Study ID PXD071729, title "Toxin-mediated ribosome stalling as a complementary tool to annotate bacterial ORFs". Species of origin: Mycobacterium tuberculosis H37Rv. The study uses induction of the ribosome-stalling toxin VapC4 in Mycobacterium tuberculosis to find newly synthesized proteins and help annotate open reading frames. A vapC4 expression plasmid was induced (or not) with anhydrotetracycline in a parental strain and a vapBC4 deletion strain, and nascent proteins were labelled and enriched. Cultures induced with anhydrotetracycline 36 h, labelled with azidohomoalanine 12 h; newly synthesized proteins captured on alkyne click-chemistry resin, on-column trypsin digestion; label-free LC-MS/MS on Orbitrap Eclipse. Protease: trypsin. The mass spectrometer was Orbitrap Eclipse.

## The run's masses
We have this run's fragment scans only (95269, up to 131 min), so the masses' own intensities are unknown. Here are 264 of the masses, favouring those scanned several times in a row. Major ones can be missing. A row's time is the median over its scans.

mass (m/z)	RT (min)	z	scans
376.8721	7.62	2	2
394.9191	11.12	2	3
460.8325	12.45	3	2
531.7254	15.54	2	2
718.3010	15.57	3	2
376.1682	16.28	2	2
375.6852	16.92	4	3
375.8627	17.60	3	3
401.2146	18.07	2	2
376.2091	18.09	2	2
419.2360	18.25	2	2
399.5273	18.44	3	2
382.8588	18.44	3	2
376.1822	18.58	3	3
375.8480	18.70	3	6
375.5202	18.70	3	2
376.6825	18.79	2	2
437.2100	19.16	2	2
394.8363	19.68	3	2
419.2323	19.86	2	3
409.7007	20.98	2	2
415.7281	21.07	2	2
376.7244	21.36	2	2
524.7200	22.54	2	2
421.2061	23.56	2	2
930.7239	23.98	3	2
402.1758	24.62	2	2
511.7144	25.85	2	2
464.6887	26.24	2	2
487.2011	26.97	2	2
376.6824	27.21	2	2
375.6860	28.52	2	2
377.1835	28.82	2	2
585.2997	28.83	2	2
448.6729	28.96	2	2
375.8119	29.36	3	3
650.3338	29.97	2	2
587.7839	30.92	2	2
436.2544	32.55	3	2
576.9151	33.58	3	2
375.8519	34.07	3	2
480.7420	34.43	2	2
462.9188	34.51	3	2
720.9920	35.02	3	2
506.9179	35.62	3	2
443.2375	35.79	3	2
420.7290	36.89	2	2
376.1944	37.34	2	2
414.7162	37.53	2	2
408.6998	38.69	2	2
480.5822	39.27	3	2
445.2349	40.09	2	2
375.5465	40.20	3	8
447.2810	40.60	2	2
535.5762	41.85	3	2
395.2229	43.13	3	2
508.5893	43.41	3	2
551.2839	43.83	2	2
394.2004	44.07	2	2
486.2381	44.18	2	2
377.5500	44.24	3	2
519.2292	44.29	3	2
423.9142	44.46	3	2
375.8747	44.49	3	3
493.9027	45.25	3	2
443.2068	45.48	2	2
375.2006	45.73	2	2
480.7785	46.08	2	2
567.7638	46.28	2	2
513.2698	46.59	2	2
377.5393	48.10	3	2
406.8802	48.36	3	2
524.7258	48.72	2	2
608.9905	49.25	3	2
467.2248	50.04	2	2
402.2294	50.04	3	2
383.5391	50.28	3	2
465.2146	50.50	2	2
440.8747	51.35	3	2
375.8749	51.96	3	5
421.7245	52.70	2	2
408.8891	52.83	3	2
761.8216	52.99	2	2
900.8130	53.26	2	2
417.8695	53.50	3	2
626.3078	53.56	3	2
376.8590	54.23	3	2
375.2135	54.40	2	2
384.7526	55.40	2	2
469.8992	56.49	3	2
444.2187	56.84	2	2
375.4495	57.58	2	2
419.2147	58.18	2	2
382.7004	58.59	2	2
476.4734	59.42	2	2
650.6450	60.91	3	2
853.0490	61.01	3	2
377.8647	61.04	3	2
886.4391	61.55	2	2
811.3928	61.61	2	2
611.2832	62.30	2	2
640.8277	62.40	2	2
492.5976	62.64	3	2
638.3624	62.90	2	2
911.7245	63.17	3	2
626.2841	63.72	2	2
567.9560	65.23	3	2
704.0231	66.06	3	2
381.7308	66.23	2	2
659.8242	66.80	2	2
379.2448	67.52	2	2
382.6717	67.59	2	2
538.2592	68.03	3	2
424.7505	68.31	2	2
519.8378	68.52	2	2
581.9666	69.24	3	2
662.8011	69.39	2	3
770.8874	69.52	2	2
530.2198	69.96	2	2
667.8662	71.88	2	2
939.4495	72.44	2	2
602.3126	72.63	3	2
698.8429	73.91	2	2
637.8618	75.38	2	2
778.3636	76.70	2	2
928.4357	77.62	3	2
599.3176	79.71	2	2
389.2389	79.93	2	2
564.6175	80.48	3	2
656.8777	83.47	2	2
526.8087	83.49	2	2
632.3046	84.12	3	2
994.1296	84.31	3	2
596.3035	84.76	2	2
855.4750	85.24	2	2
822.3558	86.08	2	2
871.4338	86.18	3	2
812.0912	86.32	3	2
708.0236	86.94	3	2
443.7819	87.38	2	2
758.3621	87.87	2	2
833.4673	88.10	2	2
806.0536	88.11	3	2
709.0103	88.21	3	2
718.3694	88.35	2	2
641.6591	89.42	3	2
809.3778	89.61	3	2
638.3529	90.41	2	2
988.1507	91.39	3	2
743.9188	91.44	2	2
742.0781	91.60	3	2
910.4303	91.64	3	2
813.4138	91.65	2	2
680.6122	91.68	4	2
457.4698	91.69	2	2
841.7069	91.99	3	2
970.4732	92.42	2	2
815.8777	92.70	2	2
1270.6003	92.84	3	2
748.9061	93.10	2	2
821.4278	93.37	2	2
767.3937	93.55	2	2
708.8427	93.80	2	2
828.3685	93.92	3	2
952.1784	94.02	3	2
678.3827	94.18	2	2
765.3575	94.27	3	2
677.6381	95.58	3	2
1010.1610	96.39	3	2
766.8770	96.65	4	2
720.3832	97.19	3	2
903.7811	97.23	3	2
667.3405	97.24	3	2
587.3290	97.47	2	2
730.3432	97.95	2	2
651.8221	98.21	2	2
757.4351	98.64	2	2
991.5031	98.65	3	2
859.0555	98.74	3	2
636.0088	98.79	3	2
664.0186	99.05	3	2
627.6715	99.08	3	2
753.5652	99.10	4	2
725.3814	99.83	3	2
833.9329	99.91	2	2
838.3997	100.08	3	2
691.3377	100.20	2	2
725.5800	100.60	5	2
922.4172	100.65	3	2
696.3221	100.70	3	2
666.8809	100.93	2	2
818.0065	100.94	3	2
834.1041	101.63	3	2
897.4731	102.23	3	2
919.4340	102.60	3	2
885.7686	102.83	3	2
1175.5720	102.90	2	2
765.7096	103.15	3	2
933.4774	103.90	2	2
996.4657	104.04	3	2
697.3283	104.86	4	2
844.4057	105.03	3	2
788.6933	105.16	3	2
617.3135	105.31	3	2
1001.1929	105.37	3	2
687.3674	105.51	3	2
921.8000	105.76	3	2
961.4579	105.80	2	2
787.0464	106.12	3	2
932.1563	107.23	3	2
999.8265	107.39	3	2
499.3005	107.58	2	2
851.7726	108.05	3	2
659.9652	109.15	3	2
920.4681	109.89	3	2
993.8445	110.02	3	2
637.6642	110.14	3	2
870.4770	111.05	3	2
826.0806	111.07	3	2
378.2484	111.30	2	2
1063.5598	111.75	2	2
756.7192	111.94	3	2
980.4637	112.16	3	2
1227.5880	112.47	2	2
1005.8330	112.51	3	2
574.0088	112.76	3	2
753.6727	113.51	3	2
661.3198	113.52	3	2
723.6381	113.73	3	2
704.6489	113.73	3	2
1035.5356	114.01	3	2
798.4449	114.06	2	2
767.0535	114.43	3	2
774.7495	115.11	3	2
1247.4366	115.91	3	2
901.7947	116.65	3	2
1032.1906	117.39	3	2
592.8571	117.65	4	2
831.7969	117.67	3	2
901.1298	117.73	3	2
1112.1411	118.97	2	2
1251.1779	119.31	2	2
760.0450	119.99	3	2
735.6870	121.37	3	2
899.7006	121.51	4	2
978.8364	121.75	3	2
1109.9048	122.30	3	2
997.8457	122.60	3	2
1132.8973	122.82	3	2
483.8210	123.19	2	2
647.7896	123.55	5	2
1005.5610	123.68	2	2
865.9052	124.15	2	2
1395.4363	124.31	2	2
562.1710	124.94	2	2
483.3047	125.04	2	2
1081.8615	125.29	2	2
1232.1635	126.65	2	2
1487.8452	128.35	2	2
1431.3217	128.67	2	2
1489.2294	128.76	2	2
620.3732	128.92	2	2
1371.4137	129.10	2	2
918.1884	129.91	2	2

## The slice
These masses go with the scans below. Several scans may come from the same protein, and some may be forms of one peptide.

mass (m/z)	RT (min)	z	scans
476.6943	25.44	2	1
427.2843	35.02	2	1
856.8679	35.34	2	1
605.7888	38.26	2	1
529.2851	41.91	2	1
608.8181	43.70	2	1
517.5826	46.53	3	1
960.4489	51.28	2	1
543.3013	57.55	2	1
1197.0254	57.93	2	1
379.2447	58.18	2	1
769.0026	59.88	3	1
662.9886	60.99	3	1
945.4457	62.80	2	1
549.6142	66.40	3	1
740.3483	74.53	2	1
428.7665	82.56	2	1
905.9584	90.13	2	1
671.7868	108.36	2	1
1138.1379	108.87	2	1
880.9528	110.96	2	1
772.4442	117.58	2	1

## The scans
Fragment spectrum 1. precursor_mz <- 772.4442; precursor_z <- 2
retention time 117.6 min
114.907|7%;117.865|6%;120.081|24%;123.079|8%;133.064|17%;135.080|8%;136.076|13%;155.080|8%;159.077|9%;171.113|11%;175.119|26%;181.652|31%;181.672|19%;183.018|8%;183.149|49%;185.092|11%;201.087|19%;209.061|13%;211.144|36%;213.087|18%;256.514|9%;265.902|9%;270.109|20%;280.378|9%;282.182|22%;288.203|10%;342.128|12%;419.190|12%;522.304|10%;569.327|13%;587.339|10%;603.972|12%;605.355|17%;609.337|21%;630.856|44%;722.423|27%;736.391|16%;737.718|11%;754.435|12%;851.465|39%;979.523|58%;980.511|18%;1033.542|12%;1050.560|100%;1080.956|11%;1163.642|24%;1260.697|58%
Peptide matches:
#1 LGLPLAQELSAYLR [confident]
Protein: Arginine deiminase (arcA, P9WQ05)
Assigned peaks: 175.12 y_1+, 288.20 y_2+, 522.30 y_4+, 609.34 y_5+, 722.42 y_6+, 851.47 y_7+, 979.52 y_8+, 1050.56 y_9+, 1163.64 y_10+, 1260.70 y_11+, 630.86 y_11++, 171.11 b_2+, 1033.54 y_9-NH3+, 159.08 int. SA, 183.15 int. LP-CO, 211.14 int. LP, 282.18 int. PLA, 136.08 Y immonium

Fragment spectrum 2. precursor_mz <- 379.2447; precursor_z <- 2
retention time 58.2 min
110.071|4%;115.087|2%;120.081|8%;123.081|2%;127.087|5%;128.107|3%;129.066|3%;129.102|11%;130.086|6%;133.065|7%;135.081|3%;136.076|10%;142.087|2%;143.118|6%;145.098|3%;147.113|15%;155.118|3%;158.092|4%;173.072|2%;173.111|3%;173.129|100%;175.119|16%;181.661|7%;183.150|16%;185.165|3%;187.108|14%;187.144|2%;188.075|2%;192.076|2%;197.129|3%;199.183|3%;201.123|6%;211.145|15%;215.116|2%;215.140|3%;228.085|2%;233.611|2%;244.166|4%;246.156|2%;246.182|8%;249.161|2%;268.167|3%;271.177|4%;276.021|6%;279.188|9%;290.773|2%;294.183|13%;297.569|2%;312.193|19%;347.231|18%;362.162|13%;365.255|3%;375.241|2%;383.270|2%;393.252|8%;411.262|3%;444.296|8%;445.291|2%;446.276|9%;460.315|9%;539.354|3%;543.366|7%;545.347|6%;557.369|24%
Peptide matches:
#1 SLPLTVK [confident]
Protein: Uncharacterized protein (Rv0311, O07238)
Assigned peaks: 147.11 y_1+, 246.18 y_2+, 347.23 y_3+, 460.32 y_4+, 557.37 y_5+, 279.19 y_5++, 201.12 b_2+, 411.26 b_4+, 129.10 y_1-H2O+, 130.09 y_1-NH3+, 539.35 y_5-H2O+, 393.25 b_4-H2O+, 173.13 a_2+, 383.27 a_4+, 183.15 int. LP-CO, 187.14 int. LT-CO, 197.13 int. LT-H2O, 211.15 int. LP, 215.14 int. LT, 294.18 int. PLT-H2O, 312.19 int. PLT

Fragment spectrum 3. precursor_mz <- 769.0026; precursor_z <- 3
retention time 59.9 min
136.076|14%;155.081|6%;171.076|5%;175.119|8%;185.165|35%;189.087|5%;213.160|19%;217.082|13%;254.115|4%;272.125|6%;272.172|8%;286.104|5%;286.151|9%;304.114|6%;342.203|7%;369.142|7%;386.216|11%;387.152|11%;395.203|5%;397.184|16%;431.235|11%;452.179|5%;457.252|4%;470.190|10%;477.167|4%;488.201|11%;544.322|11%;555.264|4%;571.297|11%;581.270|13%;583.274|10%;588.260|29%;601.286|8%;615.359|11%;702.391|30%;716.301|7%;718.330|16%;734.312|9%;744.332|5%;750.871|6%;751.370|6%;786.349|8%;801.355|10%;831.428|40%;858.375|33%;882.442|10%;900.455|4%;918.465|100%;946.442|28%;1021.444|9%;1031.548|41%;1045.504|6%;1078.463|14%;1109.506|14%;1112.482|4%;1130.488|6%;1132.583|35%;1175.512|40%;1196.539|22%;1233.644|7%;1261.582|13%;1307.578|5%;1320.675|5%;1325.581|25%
Peptide matches:
#1 QSGGYGPSPGGGQPGYGGYGEYGR [fairly confident]
Protein: FHA domain-containing protein FhaA (fhaA, P71590)
Assigned peaks: 175.12 y_1+, 395.20 y_3+, 581.27 y_5+, 744.33 y_6+, 801.36 y_7+, 858.38 y_8+, 1021.44 y_9+, 1078.46 y_10+, 1175.51 y_11+, 588.26 y_11++, 786.35 y_16++, 734.31 b_8+, 1130.49 b_13+, 254.12 y_4-NH3++, 716.30 b_8-H2O+, 1112.48 b_13-H2O+, 397.18 int. PGGGQ, 136.08 Y immonium
Another precursor seems to contribute: TDSTTLSESAINAAR [z=2] - 217.08 b_2+, 304.11 b_3+, 431.24 y_4+, 544.32 y_5+, 615.36 y_6+, 702.39 y_7+, 831.43 y_8+, 918.47 y_9+, 1031.55 y_10+, 1233.64 y_12+, 1320.68 y_13+

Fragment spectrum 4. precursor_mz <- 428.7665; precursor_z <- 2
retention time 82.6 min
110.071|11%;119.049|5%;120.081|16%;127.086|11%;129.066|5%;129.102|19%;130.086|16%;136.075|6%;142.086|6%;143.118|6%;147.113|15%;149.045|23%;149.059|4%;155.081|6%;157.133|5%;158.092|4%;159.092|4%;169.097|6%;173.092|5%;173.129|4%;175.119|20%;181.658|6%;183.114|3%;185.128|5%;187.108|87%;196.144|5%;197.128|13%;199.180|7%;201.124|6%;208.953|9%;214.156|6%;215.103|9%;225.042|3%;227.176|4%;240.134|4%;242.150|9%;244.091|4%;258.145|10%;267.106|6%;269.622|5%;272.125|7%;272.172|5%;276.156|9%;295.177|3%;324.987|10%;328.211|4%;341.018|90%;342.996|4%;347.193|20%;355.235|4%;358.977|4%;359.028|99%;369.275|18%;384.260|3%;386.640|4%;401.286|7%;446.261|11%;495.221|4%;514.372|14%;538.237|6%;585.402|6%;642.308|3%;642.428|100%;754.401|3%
Peptide matches:
#1 DVGALLLR [confident]
Protein: Uncharacterized protein Rv2915c (Rv2915c, P9WL23)
Assigned peaks: 175.12 y_1+, 401.29 y_3+, 514.37 y_4+, 585.40 y_5+, 642.43 y_6+, 215.10 b_2+, 272.13 b_3+, 158.09 y_1-NH3+, 384.26 y_3-NH3+, 187.11 a_2+, 242.15 int. GAL, 355.24 int. GALL

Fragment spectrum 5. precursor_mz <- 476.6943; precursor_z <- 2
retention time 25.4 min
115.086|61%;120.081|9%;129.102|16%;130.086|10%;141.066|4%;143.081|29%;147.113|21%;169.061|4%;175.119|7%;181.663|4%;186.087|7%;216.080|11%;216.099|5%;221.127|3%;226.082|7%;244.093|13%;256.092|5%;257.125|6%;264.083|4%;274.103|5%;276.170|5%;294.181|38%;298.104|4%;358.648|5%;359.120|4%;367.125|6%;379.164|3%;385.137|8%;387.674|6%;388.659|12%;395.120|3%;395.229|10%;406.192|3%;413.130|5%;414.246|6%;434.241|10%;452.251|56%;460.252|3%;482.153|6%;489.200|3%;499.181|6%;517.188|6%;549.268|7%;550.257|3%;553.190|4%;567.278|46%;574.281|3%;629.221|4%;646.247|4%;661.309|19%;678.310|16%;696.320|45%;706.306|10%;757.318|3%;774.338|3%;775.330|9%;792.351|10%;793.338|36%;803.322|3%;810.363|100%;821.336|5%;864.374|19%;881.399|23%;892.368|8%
Peptide matches:
#1 C[+57.0215]MSC[+57.0215]PAAR [fairly confident]
Protein: Arginine deiminase (arcA, P9WQ05)
Assigned peaks: 175.12 y_1+, 414.25 y_4+, 574.28 y_5+, 661.31 y_6+, 792.35 y_7+, 774.34 y_7-H2O+, 775.33 y_7-NH3+, 387.67 y_7-H2O++, 264.08 a_2+
Another precursor seems to contribute: AANEDGTFK [z=2] - 143.08 b_2+, 147.11 y_1+, 257.13 b_3+, 294.18 y_2+, 395.23 y_3+, 452.25 y_4+, 567.28 y_5+, 696.32 y_6+, 810.36 y_7+, 881.40 y_8+

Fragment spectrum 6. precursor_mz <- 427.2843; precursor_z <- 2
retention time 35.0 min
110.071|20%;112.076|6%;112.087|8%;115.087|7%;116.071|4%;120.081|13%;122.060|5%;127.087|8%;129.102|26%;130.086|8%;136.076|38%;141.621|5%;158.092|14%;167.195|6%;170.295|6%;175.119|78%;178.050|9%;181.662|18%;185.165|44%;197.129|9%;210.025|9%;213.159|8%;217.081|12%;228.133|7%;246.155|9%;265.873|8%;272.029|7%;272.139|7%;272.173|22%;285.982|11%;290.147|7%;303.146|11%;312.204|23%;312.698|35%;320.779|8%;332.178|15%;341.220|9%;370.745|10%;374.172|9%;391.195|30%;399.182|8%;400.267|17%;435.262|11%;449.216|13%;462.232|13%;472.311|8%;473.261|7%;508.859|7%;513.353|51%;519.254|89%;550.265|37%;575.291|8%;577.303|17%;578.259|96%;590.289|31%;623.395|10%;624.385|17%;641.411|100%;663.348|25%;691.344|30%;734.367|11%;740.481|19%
Peptide matches:
#1 LVKIGPAR [fairly confident]
Protein: Uncharacterized protein (ERS007739_01983, A0A916LAZ5)
Assigned peaks: 175.12 y_1+, 246.16 y_2+, 641.41 y_6+, 740.48 y_7+, 370.75 y_7++, 213.16 b_2+, 158.09 y_1-NH3+, 624.39 y_6-NH3+, 312.70 y_6-NH3++, 185.17 a_2+, 112.09 R-NH3 immonium
Another precursor seems to contribute: YREELAGATDR [z=3] - 290.15 y_2+, 391.20 y_3+, 449.22 b_3+, 462.23 y_4+, 519.25 y_5+, 578.26 b_4+, 590.29 y_6+, 691.34 b_5+

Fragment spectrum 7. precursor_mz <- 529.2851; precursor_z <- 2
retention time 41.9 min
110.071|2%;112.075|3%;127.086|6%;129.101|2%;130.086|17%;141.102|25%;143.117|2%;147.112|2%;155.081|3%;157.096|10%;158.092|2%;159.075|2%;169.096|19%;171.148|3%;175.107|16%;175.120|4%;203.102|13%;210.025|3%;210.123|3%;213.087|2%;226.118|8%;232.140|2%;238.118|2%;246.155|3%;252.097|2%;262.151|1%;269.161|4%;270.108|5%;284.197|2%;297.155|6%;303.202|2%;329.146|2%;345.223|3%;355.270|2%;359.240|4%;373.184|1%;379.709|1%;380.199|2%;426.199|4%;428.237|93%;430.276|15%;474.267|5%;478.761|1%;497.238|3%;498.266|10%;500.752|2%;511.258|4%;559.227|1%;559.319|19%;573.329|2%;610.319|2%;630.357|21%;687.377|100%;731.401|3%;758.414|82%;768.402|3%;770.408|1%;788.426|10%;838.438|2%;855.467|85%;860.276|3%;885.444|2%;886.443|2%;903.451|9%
Peptide matches:
#1 TTPAGAEALAR [confident]
Protein: Arginine deiminase (arcA, P9WQ05)
Assigned peaks: 175.12 y_1+, 246.16 y_2+, 359.24 y_3+, 430.28 y_4+, 559.32 y_5+, 630.36 y_6+, 687.38 y_7+, 758.41 y_8+, 379.71 y_8++, 855.47 y_9+, 428.24 y_9++, 478.76 y_10++, 203.10 b_2+, 158.09 y_1-NH3+, 838.44 y_9-NH3+, 175.11 a_2+, 141.10 int. PA-CO, 169.10 int. PA, 226.12 int. PAG, 297.16 int. PAGA, 329.15 int. AGAE, 426.20 int. PAGAE, 497.24 int. PAGAEA

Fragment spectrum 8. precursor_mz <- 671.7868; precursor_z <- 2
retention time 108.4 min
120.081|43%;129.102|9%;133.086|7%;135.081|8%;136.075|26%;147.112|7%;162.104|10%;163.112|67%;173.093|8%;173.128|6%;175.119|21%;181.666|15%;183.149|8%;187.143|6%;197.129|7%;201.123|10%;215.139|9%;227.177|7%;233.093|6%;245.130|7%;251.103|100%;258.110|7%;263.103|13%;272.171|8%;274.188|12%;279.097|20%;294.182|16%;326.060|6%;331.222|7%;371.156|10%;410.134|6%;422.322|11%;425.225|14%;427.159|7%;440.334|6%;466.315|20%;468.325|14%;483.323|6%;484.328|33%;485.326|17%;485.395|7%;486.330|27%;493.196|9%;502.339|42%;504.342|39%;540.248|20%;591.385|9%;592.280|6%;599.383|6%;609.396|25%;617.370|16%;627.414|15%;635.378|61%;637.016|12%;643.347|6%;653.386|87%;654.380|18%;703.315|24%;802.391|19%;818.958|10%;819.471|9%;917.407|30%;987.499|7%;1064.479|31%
Peptide matches:
#1 DYFDVYDMFK [confident]
Protein: Epoxide hydrolase EphG (ephG, O33283)
Assigned peaks: 147.11 y_1+, 294.18 y_2+, 425.23 y_3+, 540.25 y_4+, 703.32 y_5+, 802.39 y_6+, 917.41 y_7+, 1064.48 y_8+, 279.10 b_2+, 129.10 y_1-H2O+, 251.10 a_2+, 493.20 int. DVYD, 120.08 F immonium, 136.08 Y immonium

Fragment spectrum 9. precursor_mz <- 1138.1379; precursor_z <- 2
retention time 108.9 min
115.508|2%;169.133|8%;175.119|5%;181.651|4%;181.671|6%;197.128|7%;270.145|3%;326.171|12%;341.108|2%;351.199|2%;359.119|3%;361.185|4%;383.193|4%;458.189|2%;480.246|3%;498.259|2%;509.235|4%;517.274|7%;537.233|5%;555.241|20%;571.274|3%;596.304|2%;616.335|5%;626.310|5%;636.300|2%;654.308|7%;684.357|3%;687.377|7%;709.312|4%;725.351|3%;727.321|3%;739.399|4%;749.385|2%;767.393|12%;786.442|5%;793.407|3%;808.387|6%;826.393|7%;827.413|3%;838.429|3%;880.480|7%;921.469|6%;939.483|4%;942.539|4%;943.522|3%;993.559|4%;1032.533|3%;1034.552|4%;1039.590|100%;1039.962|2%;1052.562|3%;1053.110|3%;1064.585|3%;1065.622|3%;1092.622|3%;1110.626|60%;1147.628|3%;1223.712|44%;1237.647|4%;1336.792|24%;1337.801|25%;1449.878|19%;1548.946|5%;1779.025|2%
Peptide matches:
#1 TAPVEGGDVLLLAPGVVAVGVGER [confident]
Protein: Arginine deiminase (arcA, P9WQ05)
Assigned peaks: 175.12 y_1+, 361.19 y_3+, 517.27 y_5+, 616.34 y_6+, 687.38 y_7+, 786.44 y_8+, 942.54 y_10+, 1039.59 y_11+, 1110.63 y_12+, 1223.71 y_13+, 1336.79 y_14+, 1449.88 y_15+, 1548.95 y_16+, 270.15 b_3+, 498.26 b_5+, 727.32 b_8+, 826.39 b_9+, 939.48 b_10+, 1052.56 b_11+, 1092.62 y_12-H2O+, 351.20 b_4-H2O+, 480.25 b_5-H2O+, 709.31 b_8-H2O+, 808.39 b_9-H2O+, 921.47 b_10-H2O+, 1034.55 b_11-H2O+, 1147.63 b_12-H2O+, 169.13 int. PV-CO, 197.13 int. PV, 326.17 int. PVE, 359.12 int. EGGD, 383.19 int. PVEG, 555.24 int. PVEGGD, 1337.80 y_14+ 13C

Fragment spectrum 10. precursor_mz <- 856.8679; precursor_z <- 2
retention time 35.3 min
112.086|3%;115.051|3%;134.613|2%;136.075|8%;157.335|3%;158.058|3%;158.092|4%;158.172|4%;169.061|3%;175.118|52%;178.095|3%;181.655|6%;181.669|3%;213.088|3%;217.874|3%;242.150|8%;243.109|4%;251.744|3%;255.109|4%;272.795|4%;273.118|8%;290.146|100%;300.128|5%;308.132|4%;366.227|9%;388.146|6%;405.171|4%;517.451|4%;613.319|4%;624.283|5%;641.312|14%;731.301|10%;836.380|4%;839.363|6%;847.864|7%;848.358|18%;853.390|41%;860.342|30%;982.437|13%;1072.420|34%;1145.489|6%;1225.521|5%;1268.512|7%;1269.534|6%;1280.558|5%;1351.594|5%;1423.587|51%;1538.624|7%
Peptide matches:
#1 GGQGQGRPDEYYDDR [confident]
Protein: FHA domain-containing protein FhaA (fhaA, P71590)
Assigned peaks: 175.12 y_1+, 290.15 y_2+, 405.17 y_3+, 731.30 y_5+, 860.34 y_6+, 1072.42 y_8+, 115.05 b_2+, 243.11 b_3+, 300.13 b_4+, 641.31 b_7+, 853.39 b_9+, 982.44 b_10+, 1145.49 b_11+, 1423.59 b_13+, 1538.62 b_14+, 158.09 y_1-NH3+, 273.12 y_2-NH3+, 388.15 y_3-NH3+, 1268.51 y_10-NH3+, 624.28 b_7-NH3+, 613.32 a_7+, 847.86 prec-H2O++, 848.36 prec-NH3++, 213.09 int. PD, 112.09 R-NH3 immonium, 136.08 Y immonium

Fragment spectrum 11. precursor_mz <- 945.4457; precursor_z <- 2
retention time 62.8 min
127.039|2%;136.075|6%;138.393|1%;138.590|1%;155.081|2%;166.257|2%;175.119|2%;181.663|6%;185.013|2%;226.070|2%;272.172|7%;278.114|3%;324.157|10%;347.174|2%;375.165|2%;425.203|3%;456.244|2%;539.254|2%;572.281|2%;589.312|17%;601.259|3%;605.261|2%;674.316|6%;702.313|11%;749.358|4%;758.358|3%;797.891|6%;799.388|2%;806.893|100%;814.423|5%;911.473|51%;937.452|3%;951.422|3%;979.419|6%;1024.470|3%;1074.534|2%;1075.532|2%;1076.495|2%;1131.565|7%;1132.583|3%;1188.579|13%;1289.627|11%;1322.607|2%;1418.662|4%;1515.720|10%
Peptide matches:
#1 GGYPPETGGYPPQPGYPR [confident]
Protein: FHA domain-containing protein FhaA (fhaA, P71590)
Assigned peaks: 175.12 y_1+, 272.17 y_2+, 589.31 y_5+, 814.42 y_7+, 911.47 y_8+, 1074.53 y_9+, 1131.57 y_10+, 1188.58 y_11+, 1289.63 y_12+, 1418.66 y_13+, 1515.72 y_14+, 758.36 y_14++, 806.89 y_15++, 278.11 b_3+, 375.17 b_4+, 601.26 b_6+, 702.31 b_7+, 979.42 b_10+, 572.28 y_5-NH3+, 749.36 y_14-H2O++, 797.89 y_15-H2O++, 347.17 a_4+, 674.32 a_7+, 951.42 a_10+, 155.08 int. PG, 324.16 int. PPE, 425.20 int. PPET, 605.26 int. PETGGY, 136.08 Y immonium, 1075.53 y_9+ 13C

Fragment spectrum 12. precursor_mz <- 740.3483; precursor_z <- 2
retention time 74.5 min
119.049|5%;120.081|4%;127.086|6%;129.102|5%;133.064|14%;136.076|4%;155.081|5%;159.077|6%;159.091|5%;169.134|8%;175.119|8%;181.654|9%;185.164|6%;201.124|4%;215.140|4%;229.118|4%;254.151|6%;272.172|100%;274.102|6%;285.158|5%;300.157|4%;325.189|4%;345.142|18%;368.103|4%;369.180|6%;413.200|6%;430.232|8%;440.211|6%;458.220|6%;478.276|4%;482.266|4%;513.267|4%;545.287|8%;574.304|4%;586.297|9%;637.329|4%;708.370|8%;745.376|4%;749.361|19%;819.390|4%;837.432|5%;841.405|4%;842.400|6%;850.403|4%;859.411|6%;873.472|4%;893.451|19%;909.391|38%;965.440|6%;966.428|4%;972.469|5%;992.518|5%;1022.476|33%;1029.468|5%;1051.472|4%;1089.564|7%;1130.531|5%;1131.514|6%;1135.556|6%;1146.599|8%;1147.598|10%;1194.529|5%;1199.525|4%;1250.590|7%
Peptide matches:
#1 ASADLLC[+57.0215]YAQDPR [confident]
Protein: Uncharacterized protein Rv2915c (Rv2915c, P9WL23)
Assigned peaks: 175.12 y_1+, 272.17 y_2+, 586.30 y_5+, 749.36 y_6+, 909.39 y_7+, 1022.48 y_8+, 1135.56 y_9+, 1250.59 y_10+, 159.08 b_2+, 345.14 b_4+, 458.22 b_5+, 965.44 b_9+, 440.21 b_5-H2O+, 430.23 a_5+, 201.12 int. DL-CO, 229.12 int. DL, 274.10 int. SAD, 300.16 int. ADL, 136.08 Y immonium
Another precursor seems to contribute: LVNTSSEAGLVGPVGQANYAAAK [z=3] - 637.33 y_6+, 708.37 y_7+, 893.45 y_9+, 992.52 y_10+, 1089.56 y_11+, 1146.60 y_12+

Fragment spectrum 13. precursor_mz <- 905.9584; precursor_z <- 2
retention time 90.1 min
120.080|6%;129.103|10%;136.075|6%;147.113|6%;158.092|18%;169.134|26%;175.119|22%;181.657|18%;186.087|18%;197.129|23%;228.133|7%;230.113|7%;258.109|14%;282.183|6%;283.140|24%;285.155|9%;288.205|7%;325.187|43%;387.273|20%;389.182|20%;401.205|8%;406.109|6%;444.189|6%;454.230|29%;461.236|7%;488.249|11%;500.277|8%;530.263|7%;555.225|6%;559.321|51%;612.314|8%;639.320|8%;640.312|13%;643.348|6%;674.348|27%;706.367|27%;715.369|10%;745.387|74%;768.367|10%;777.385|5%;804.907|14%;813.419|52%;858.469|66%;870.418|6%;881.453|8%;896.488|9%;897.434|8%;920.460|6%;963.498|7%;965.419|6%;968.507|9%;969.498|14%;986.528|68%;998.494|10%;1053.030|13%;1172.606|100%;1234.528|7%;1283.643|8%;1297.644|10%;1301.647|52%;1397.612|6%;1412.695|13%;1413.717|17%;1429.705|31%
Peptide matches:
#1 NAPVQEWQLADGDVIR [confident]
Protein: FHA domain-containing protein FhaA (fhaA, P71590)
Assigned peaks: 175.12 y_1+, 288.21 y_2+, 387.27 y_3+, 559.32 y_5+, 674.35 y_6+, 745.39 y_7+, 858.47 y_8+, 986.53 y_9+, 1172.61 y_10+, 1301.65 y_11+, 1429.71 y_12+, 813.42 y_14++, 186.09 b_2+, 283.14 b_3+, 968.51 y_9-H2O+, 969.50 y_9-NH3+, 1283.64 y_11-H2O+, 1412.70 y_12-NH3+, 804.91 y_14-NH3++, 158.09 a_2+, 169.13 int. PV-CO, 197.13 int. PV, 228.13 int. VQ, 230.11 int. QE-CO, 258.11 int. QE, 325.19 int. PVQ, 444.19 int. QEW, 454.23 int. PVQE, 640.31 int. PVQEW, 768.37 int. PVQEWQ

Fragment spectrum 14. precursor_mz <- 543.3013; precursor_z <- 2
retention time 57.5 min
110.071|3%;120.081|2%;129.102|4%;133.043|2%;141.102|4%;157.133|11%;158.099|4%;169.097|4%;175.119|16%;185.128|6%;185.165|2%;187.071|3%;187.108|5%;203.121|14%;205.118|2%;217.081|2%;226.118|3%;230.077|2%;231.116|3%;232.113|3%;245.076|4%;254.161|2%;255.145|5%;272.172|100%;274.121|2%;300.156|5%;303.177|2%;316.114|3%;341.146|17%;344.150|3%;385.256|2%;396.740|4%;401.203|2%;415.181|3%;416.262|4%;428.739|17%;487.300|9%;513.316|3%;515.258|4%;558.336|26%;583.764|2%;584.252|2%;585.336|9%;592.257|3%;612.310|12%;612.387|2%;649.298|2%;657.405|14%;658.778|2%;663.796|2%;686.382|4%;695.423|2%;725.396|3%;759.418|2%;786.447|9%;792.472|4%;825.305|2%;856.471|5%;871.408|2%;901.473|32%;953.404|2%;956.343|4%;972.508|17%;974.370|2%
Peptide matches:
#1 IADEVAALQR [confident]
Protein: Uncharacterized protein Rv2915c (Rv2915c, P9WL23)
Assigned peaks: 175.12 y_1+, 303.18 y_2+, 416.26 y_3+, 487.30 y_4+, 558.34 y_5+, 657.41 y_6+, 786.45 y_7+, 901.47 y_8+, 972.51 y_9+, 185.13 b_2+, 300.16 b_3+, 157.13 a_2+, 316.11 int. ADE, 415.18 int. ADEV
Another precursor seems to contribute: NDPM[+15.9949]VQIPR [z=2] - 230.08 b_2+, 272.17 y_2+, 385.26 y_3+, 513.32 y_4+, 612.39 y_5+, 759.42 y_6+, 856.47 y_7+

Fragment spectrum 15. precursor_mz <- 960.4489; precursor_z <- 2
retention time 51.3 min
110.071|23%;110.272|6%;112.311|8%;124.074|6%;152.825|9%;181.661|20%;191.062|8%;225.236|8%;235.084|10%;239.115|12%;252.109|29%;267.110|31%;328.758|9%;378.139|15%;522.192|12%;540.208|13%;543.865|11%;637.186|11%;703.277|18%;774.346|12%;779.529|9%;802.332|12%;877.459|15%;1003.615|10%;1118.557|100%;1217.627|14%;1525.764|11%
Peptide matches:
#1 HEEGSYVPSGPPGPPEQR [fairly confident]
Protein: FHA domain-containing protein FhaA (fhaA, P71590)
Assigned peaks: 877.46 y_8+, 1118.56 y_11+, 1217.63 y_12+, 267.11 b_2+, 540.21 b_5+, 703.28 b_6+, 802.33 b_7+, 378.14 b_3-H2O+, 522.19 b_5-H2O+, 239.12 a_2+, 774.35 a_7+, 110.07 H immonium

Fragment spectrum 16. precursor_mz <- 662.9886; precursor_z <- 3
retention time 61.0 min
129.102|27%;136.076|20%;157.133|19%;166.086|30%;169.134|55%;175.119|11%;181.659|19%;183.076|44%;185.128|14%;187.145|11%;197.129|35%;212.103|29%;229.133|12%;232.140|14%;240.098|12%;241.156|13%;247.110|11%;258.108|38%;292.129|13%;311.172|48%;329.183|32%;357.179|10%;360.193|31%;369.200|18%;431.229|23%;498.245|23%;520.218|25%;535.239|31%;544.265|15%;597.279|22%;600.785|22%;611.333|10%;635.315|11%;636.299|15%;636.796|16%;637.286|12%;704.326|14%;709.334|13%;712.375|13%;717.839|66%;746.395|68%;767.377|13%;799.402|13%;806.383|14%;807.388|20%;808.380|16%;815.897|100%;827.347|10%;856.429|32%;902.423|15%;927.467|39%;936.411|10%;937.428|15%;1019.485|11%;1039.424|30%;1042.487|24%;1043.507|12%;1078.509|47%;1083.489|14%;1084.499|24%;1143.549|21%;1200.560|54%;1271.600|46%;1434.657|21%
Peptide matches:
#1 EAGVPVYAGTDAGSTIEHGR [confident]
Protein: Uncharacterized protein Rv2915c (Rv2915c, P9WL23)
Assigned peaks: 175.12 y_1+, 232.14 y_2+, 369.20 y_3+, 498.25 y_4+, 611.33 y_5+, 712.38 y_6+, 799.40 y_7+, 856.43 y_8+, 927.47 y_9+, 1042.49 y_10+, 1143.55 y_11+, 1200.56 y_12+, 600.79 y_12++, 1271.60 y_13+, 636.30 y_13++, 1434.66 y_14+, 717.84 y_14++, 767.38 y_15++, 815.90 y_16++, 258.11 b_3+, 357.18 b_4+, 709.33 y_14-NH3++, 807.39 y_16-NH3++, 183.08 b_2-H2O+, 240.10 b_3-H2O+, 329.18 a_4+, 169.13 int. VP-CO, 197.13 int. VP, 292.13 int. YAG, 360.19 int. PVY, 431.23 int. PVYA, 136.08 Y immonium, 636.80 y_13++ 13C

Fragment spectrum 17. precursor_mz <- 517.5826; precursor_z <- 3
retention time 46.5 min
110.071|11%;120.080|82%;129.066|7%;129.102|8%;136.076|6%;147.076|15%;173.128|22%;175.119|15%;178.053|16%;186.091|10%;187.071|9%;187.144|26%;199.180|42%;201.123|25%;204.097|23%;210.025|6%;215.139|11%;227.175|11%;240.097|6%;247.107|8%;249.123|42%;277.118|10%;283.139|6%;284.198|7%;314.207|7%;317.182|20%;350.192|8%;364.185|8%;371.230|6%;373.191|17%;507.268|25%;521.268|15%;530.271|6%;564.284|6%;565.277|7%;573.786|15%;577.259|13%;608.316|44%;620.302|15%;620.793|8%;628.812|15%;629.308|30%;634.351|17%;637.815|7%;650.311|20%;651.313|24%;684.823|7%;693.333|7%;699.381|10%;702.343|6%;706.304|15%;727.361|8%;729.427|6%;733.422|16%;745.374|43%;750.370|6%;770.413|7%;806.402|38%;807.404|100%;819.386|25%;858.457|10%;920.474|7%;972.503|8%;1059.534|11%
Peptide matches:
#1 FEQSSNLHTGQFR [confident]
Protein: FHA domain-containing protein FhaA (fhaA, P71590)
Assigned peaks: 175.12 y_1+, 507.27 y_4+, 608.32 y_5+, 745.37 y_6+, 373.19 y_6++, 858.46 y_7+, 972.50 y_8+, 1059.53 y_9+, 530.27 y_9++, 573.79 y_10++, 637.82 y_11++, 702.34 y_12++, 277.12 b_2+, 727.36 y_6-H2O+, 364.19 y_6-H2O++, 521.27 y_9-H2O++, 565.28 y_10-NH3++, 628.81 y_11-H2O++, 629.31 y_11-NH3++, 693.33 y_12-H2O++, 249.12 a_2+, 110.07 H immonium, 120.08 F immonium

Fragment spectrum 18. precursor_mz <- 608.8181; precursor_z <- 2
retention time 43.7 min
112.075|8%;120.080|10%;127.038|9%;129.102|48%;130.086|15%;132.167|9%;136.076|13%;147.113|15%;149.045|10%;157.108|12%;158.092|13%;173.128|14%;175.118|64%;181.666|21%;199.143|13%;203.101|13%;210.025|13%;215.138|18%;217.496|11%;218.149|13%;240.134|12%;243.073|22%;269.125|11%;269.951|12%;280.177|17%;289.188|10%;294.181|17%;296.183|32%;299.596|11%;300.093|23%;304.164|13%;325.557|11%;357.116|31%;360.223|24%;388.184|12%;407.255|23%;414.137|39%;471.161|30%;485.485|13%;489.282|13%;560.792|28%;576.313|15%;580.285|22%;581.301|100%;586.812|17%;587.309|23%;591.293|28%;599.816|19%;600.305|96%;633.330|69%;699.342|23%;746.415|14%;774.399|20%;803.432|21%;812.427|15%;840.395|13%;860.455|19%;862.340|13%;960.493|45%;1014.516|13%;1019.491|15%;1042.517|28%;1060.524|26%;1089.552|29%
Peptide matches:
#1 RGEEINLTER [confident]
Protein: Antitoxin VapB35 (vapB35, P9WF17)
Assigned peaks: 175.12 y_1+, 304.16 y_2+, 1060.52 y_9+, 699.34 b_6+, 812.43 b_7+, 1042.52 b_9+, 157.11 y_1-H2O+, 158.09 y_1-NH3+, 388.18 y_3-NH3+, 1014.52 a_9+, 599.82 prec-H2O++, 600.31 prec-NH3++

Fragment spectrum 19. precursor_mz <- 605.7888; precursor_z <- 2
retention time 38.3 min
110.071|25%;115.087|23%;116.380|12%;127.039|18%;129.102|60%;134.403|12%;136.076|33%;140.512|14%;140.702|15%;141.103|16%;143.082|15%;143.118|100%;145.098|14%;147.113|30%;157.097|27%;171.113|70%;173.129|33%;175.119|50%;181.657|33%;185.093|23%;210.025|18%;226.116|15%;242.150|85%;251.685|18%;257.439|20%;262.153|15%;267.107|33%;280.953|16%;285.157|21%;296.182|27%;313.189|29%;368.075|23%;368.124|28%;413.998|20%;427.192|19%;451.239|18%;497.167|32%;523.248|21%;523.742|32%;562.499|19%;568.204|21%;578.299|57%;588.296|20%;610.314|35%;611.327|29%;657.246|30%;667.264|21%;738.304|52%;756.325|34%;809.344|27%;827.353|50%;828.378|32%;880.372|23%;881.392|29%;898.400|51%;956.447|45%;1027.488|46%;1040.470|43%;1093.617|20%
Peptide matches:
#1 AVAAAAVDDHEAA [confident]
Protein: Possible resolvase (Rv0605, I6Y890)
Assigned peaks: 427.19 y_4+, 657.25 y_6+, 756.33 y_7+, 827.35 y_8+, 898.40 y_9+, 1040.47 y_11+, 171.11 b_2+, 242.15 b_3+, 313.19 b_4+, 143.08 y_2-H2O+, 738.30 y_7-H2O+, 809.34 y_8-H2O+, 880.37 y_9-H2O+, 143.12 a_2+, 285.16 int. AAAA, 368.12 int. DDH, 497.17 int. DDHE, 110.07 H immonium

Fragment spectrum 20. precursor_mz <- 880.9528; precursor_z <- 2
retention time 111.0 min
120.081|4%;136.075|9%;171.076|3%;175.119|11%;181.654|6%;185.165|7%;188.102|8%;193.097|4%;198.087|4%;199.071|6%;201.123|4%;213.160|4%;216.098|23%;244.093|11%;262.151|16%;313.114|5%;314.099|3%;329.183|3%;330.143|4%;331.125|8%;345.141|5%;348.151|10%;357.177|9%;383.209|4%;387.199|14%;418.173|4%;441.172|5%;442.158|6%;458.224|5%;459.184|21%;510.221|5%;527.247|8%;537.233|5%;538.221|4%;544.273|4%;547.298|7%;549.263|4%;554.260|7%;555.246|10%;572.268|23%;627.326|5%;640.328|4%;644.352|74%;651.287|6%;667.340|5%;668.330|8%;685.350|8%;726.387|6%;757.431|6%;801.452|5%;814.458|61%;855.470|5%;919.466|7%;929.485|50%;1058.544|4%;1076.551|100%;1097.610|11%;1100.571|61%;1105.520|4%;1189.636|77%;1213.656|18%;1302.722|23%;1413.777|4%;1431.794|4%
Peptide matches:
#1 NTDQLLFDGLPWVSR [confident]
Protein: Arginine deiminase (arcA, P9WQ05)
Assigned peaks: 175.12 y_1+, 262.15 y_2+, 547.30 y_4+, 644.35 y_5+, 757.43 y_6+, 814.46 y_7+, 929.49 y_8+, 1076.55 y_9+, 1189.64 y_10+, 1302.72 y_11+, 216.10 b_2+, 331.13 b_3+, 459.18 b_4+, 572.27 b_5+, 685.35 b_6+, 627.33 y_5-NH3+, 1058.54 y_9-H2O+, 198.09 b_2-H2O+, 199.07 b_2-NH3+, 313.11 b_3-H2O+, 314.10 b_3-NH3+, 441.17 b_4-H2O+, 442.16 b_4-NH3+, 554.26 b_5-H2O+, 555.25 b_5-NH3+, 667.34 b_6-H2O+, 668.33 b_6-NH3+, 188.10 a_2+, 544.27 a_5+, 244.09 int. DQ, 345.14 int. TDQ, 357.18 int. DQL, 383.21 int. PWV, 458.22 int. TDQL, 120.08 F immonium

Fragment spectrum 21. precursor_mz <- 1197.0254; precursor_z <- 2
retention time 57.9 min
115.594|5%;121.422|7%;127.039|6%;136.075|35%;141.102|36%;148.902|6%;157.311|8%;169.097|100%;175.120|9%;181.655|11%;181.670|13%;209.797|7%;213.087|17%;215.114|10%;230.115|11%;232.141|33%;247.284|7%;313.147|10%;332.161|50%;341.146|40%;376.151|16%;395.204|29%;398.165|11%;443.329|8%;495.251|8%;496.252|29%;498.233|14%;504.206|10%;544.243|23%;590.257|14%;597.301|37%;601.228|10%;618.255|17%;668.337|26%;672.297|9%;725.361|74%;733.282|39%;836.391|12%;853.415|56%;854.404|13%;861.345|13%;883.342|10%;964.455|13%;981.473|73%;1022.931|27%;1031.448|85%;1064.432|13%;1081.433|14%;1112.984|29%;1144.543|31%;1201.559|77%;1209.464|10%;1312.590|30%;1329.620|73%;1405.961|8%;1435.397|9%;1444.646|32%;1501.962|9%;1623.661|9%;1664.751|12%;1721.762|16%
Peptide matches:
#1 PAYPDQGGYDQGYQQGATTYGR [confident]
Protein: FHA domain-containing protein FhaA (fhaA, P71590)
Assigned peaks: 175.12 y_1+, 232.14 y_2+, 395.20 y_3+, 496.25 y_4+, 597.30 y_5+, 668.34 y_6+, 725.36 y_7+, 853.42 y_8+, 981.47 y_9+, 1144.54 y_10+, 1201.56 y_11+, 1329.62 y_12+, 1444.65 y_13+, 1664.75 y_15+, 1721.76 y_16+, 1031.45 y_19++, 1112.98 y_20++, 169.10 b_2+, 332.16 b_3+, 544.24 b_5+, 672.30 b_6+, 1064.43 b_10+, 215.11 y_2-NH3+, 836.39 y_8-NH3+, 964.46 y_9-NH3+, 1312.59 y_12-NH3+, 1022.93 y_19-NH3++, 141.10 a_2+, 213.09 int. PD, 230.12 int. GAT, 341.15 int. PDQ, 376.15 int. YPD, 398.17 int. PDQG, 504.21 int. YPDQ, 618.26 int. PDQGGY, 136.08 Y immonium

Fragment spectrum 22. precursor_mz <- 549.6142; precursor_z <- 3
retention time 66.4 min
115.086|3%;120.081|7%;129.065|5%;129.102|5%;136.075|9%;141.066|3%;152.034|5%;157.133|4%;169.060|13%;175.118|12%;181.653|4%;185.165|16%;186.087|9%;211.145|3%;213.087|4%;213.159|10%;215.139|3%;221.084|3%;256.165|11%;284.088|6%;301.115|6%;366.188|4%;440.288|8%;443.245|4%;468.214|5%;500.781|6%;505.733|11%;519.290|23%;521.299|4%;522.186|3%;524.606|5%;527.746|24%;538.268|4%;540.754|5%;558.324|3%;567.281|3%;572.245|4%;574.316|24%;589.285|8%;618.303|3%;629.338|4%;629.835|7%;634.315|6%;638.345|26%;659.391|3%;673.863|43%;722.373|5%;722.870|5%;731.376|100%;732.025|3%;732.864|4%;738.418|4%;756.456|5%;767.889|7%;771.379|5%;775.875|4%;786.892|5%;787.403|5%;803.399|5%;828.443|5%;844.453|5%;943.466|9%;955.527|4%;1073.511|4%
Peptide matches:
#1 GQDAQFRLPDTGVSR [confident]
Protein: FHA domain-containing protein FhaA (fhaA, P71590)
Assigned peaks: 175.12 y_1+, 519.29 y_5+, 634.32 y_6+, 731.38 y_7+, 366.19 y_7++, 844.45 y_8+, 500.78 y_9++, 574.32 y_10++, 638.35 y_11++, 673.86 y_12++, 186.09 b_2+, 301.12 b_3+, 629.34 y_11-H2O++, 629.84 y_11-NH3++, 722.37 y_13-H2O++, 722.87 y_13-NH3++, 786.89 y_14-NH3++, 169.06 b_2-NH3+, 284.09 b_3-NH3+, 211.15 int. LP, 213.09 int. PD, 120.08 F immonium

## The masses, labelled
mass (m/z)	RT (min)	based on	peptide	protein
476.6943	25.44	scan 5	C[+57.0215]MSC[+57.0215]PAAR	arcA
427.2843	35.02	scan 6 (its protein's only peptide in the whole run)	LVKIGPAR	Uncharacterized protein (A0A916LAZ5) (rests on one peptide)
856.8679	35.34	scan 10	GGQGQGRPDEYYDDR	fhaA
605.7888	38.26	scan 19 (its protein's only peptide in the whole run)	AVAAAAVDDHEAA	Possible resolvase (I6Y890) (rests on one peptide)
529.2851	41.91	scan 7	TTPAGAEALAR	arcA
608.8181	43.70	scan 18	RGEEINLTER	vapB35
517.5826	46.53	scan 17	FEQSSNLHTGQFR	fhaA
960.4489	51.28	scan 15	HEEGSYVPSGPPGPPEQR	fhaA
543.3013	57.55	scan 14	IADEVAALQR	Rv2915c
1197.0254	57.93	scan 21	PAYPDQGGYDQGYQQGATTYGR	fhaA
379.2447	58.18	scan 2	SLPLTVK	Uncharacterized protein (O07238)
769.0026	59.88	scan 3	QSGGYGPSPGGGQPGYGGYGEYGR	fhaA
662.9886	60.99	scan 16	EAGVPVYAGTDAGSTIEHGR	Rv2915c
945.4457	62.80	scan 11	GGYPPETGGYPPQPGYPR	fhaA
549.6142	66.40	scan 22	GQDAQFRLPDTGVSR	fhaA
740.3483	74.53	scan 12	ASADLLC[+57.0215]YAQDPR	Rv2915c
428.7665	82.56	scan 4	DVGALLLR	Rv2915c
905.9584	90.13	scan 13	NAPVQEWQLADGDVIR	fhaA
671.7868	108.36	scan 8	DYFDVYDMFK	ephG
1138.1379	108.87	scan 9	TAPVEGGDVLLLAPGVVAVGVGER	arcA
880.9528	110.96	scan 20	NTDQLLFDGLPWVSR	arcA
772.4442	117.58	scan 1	LGLPLAQELSAYLR	arcA

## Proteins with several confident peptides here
- Scans 1, 5, 7, 9 and 20: 5 peptides of Arginine deiminase (arcA, P9WQ05). These scans cover residues 33-47, 97-110, 210-244 and 392-399 of its 402 residues.
- Scans 3, 10, 11, 13, 15, 17, 21 and 22: 8 peptides of FHA domain-containing protein FhaA (fhaA, P71590). These scans cover residues 108-120, 164-178, 200-217, 300-323, 328-367, 460-474 and 501-516 of its 527 residues.
- Scans 4, 12, 14 and 16: 4 peptides of Uncharacterized protein Rv2915c (Rv2915c, P9WL23). These scans cover residues 88-95, 279-308 and 337-349 of its 370 residues.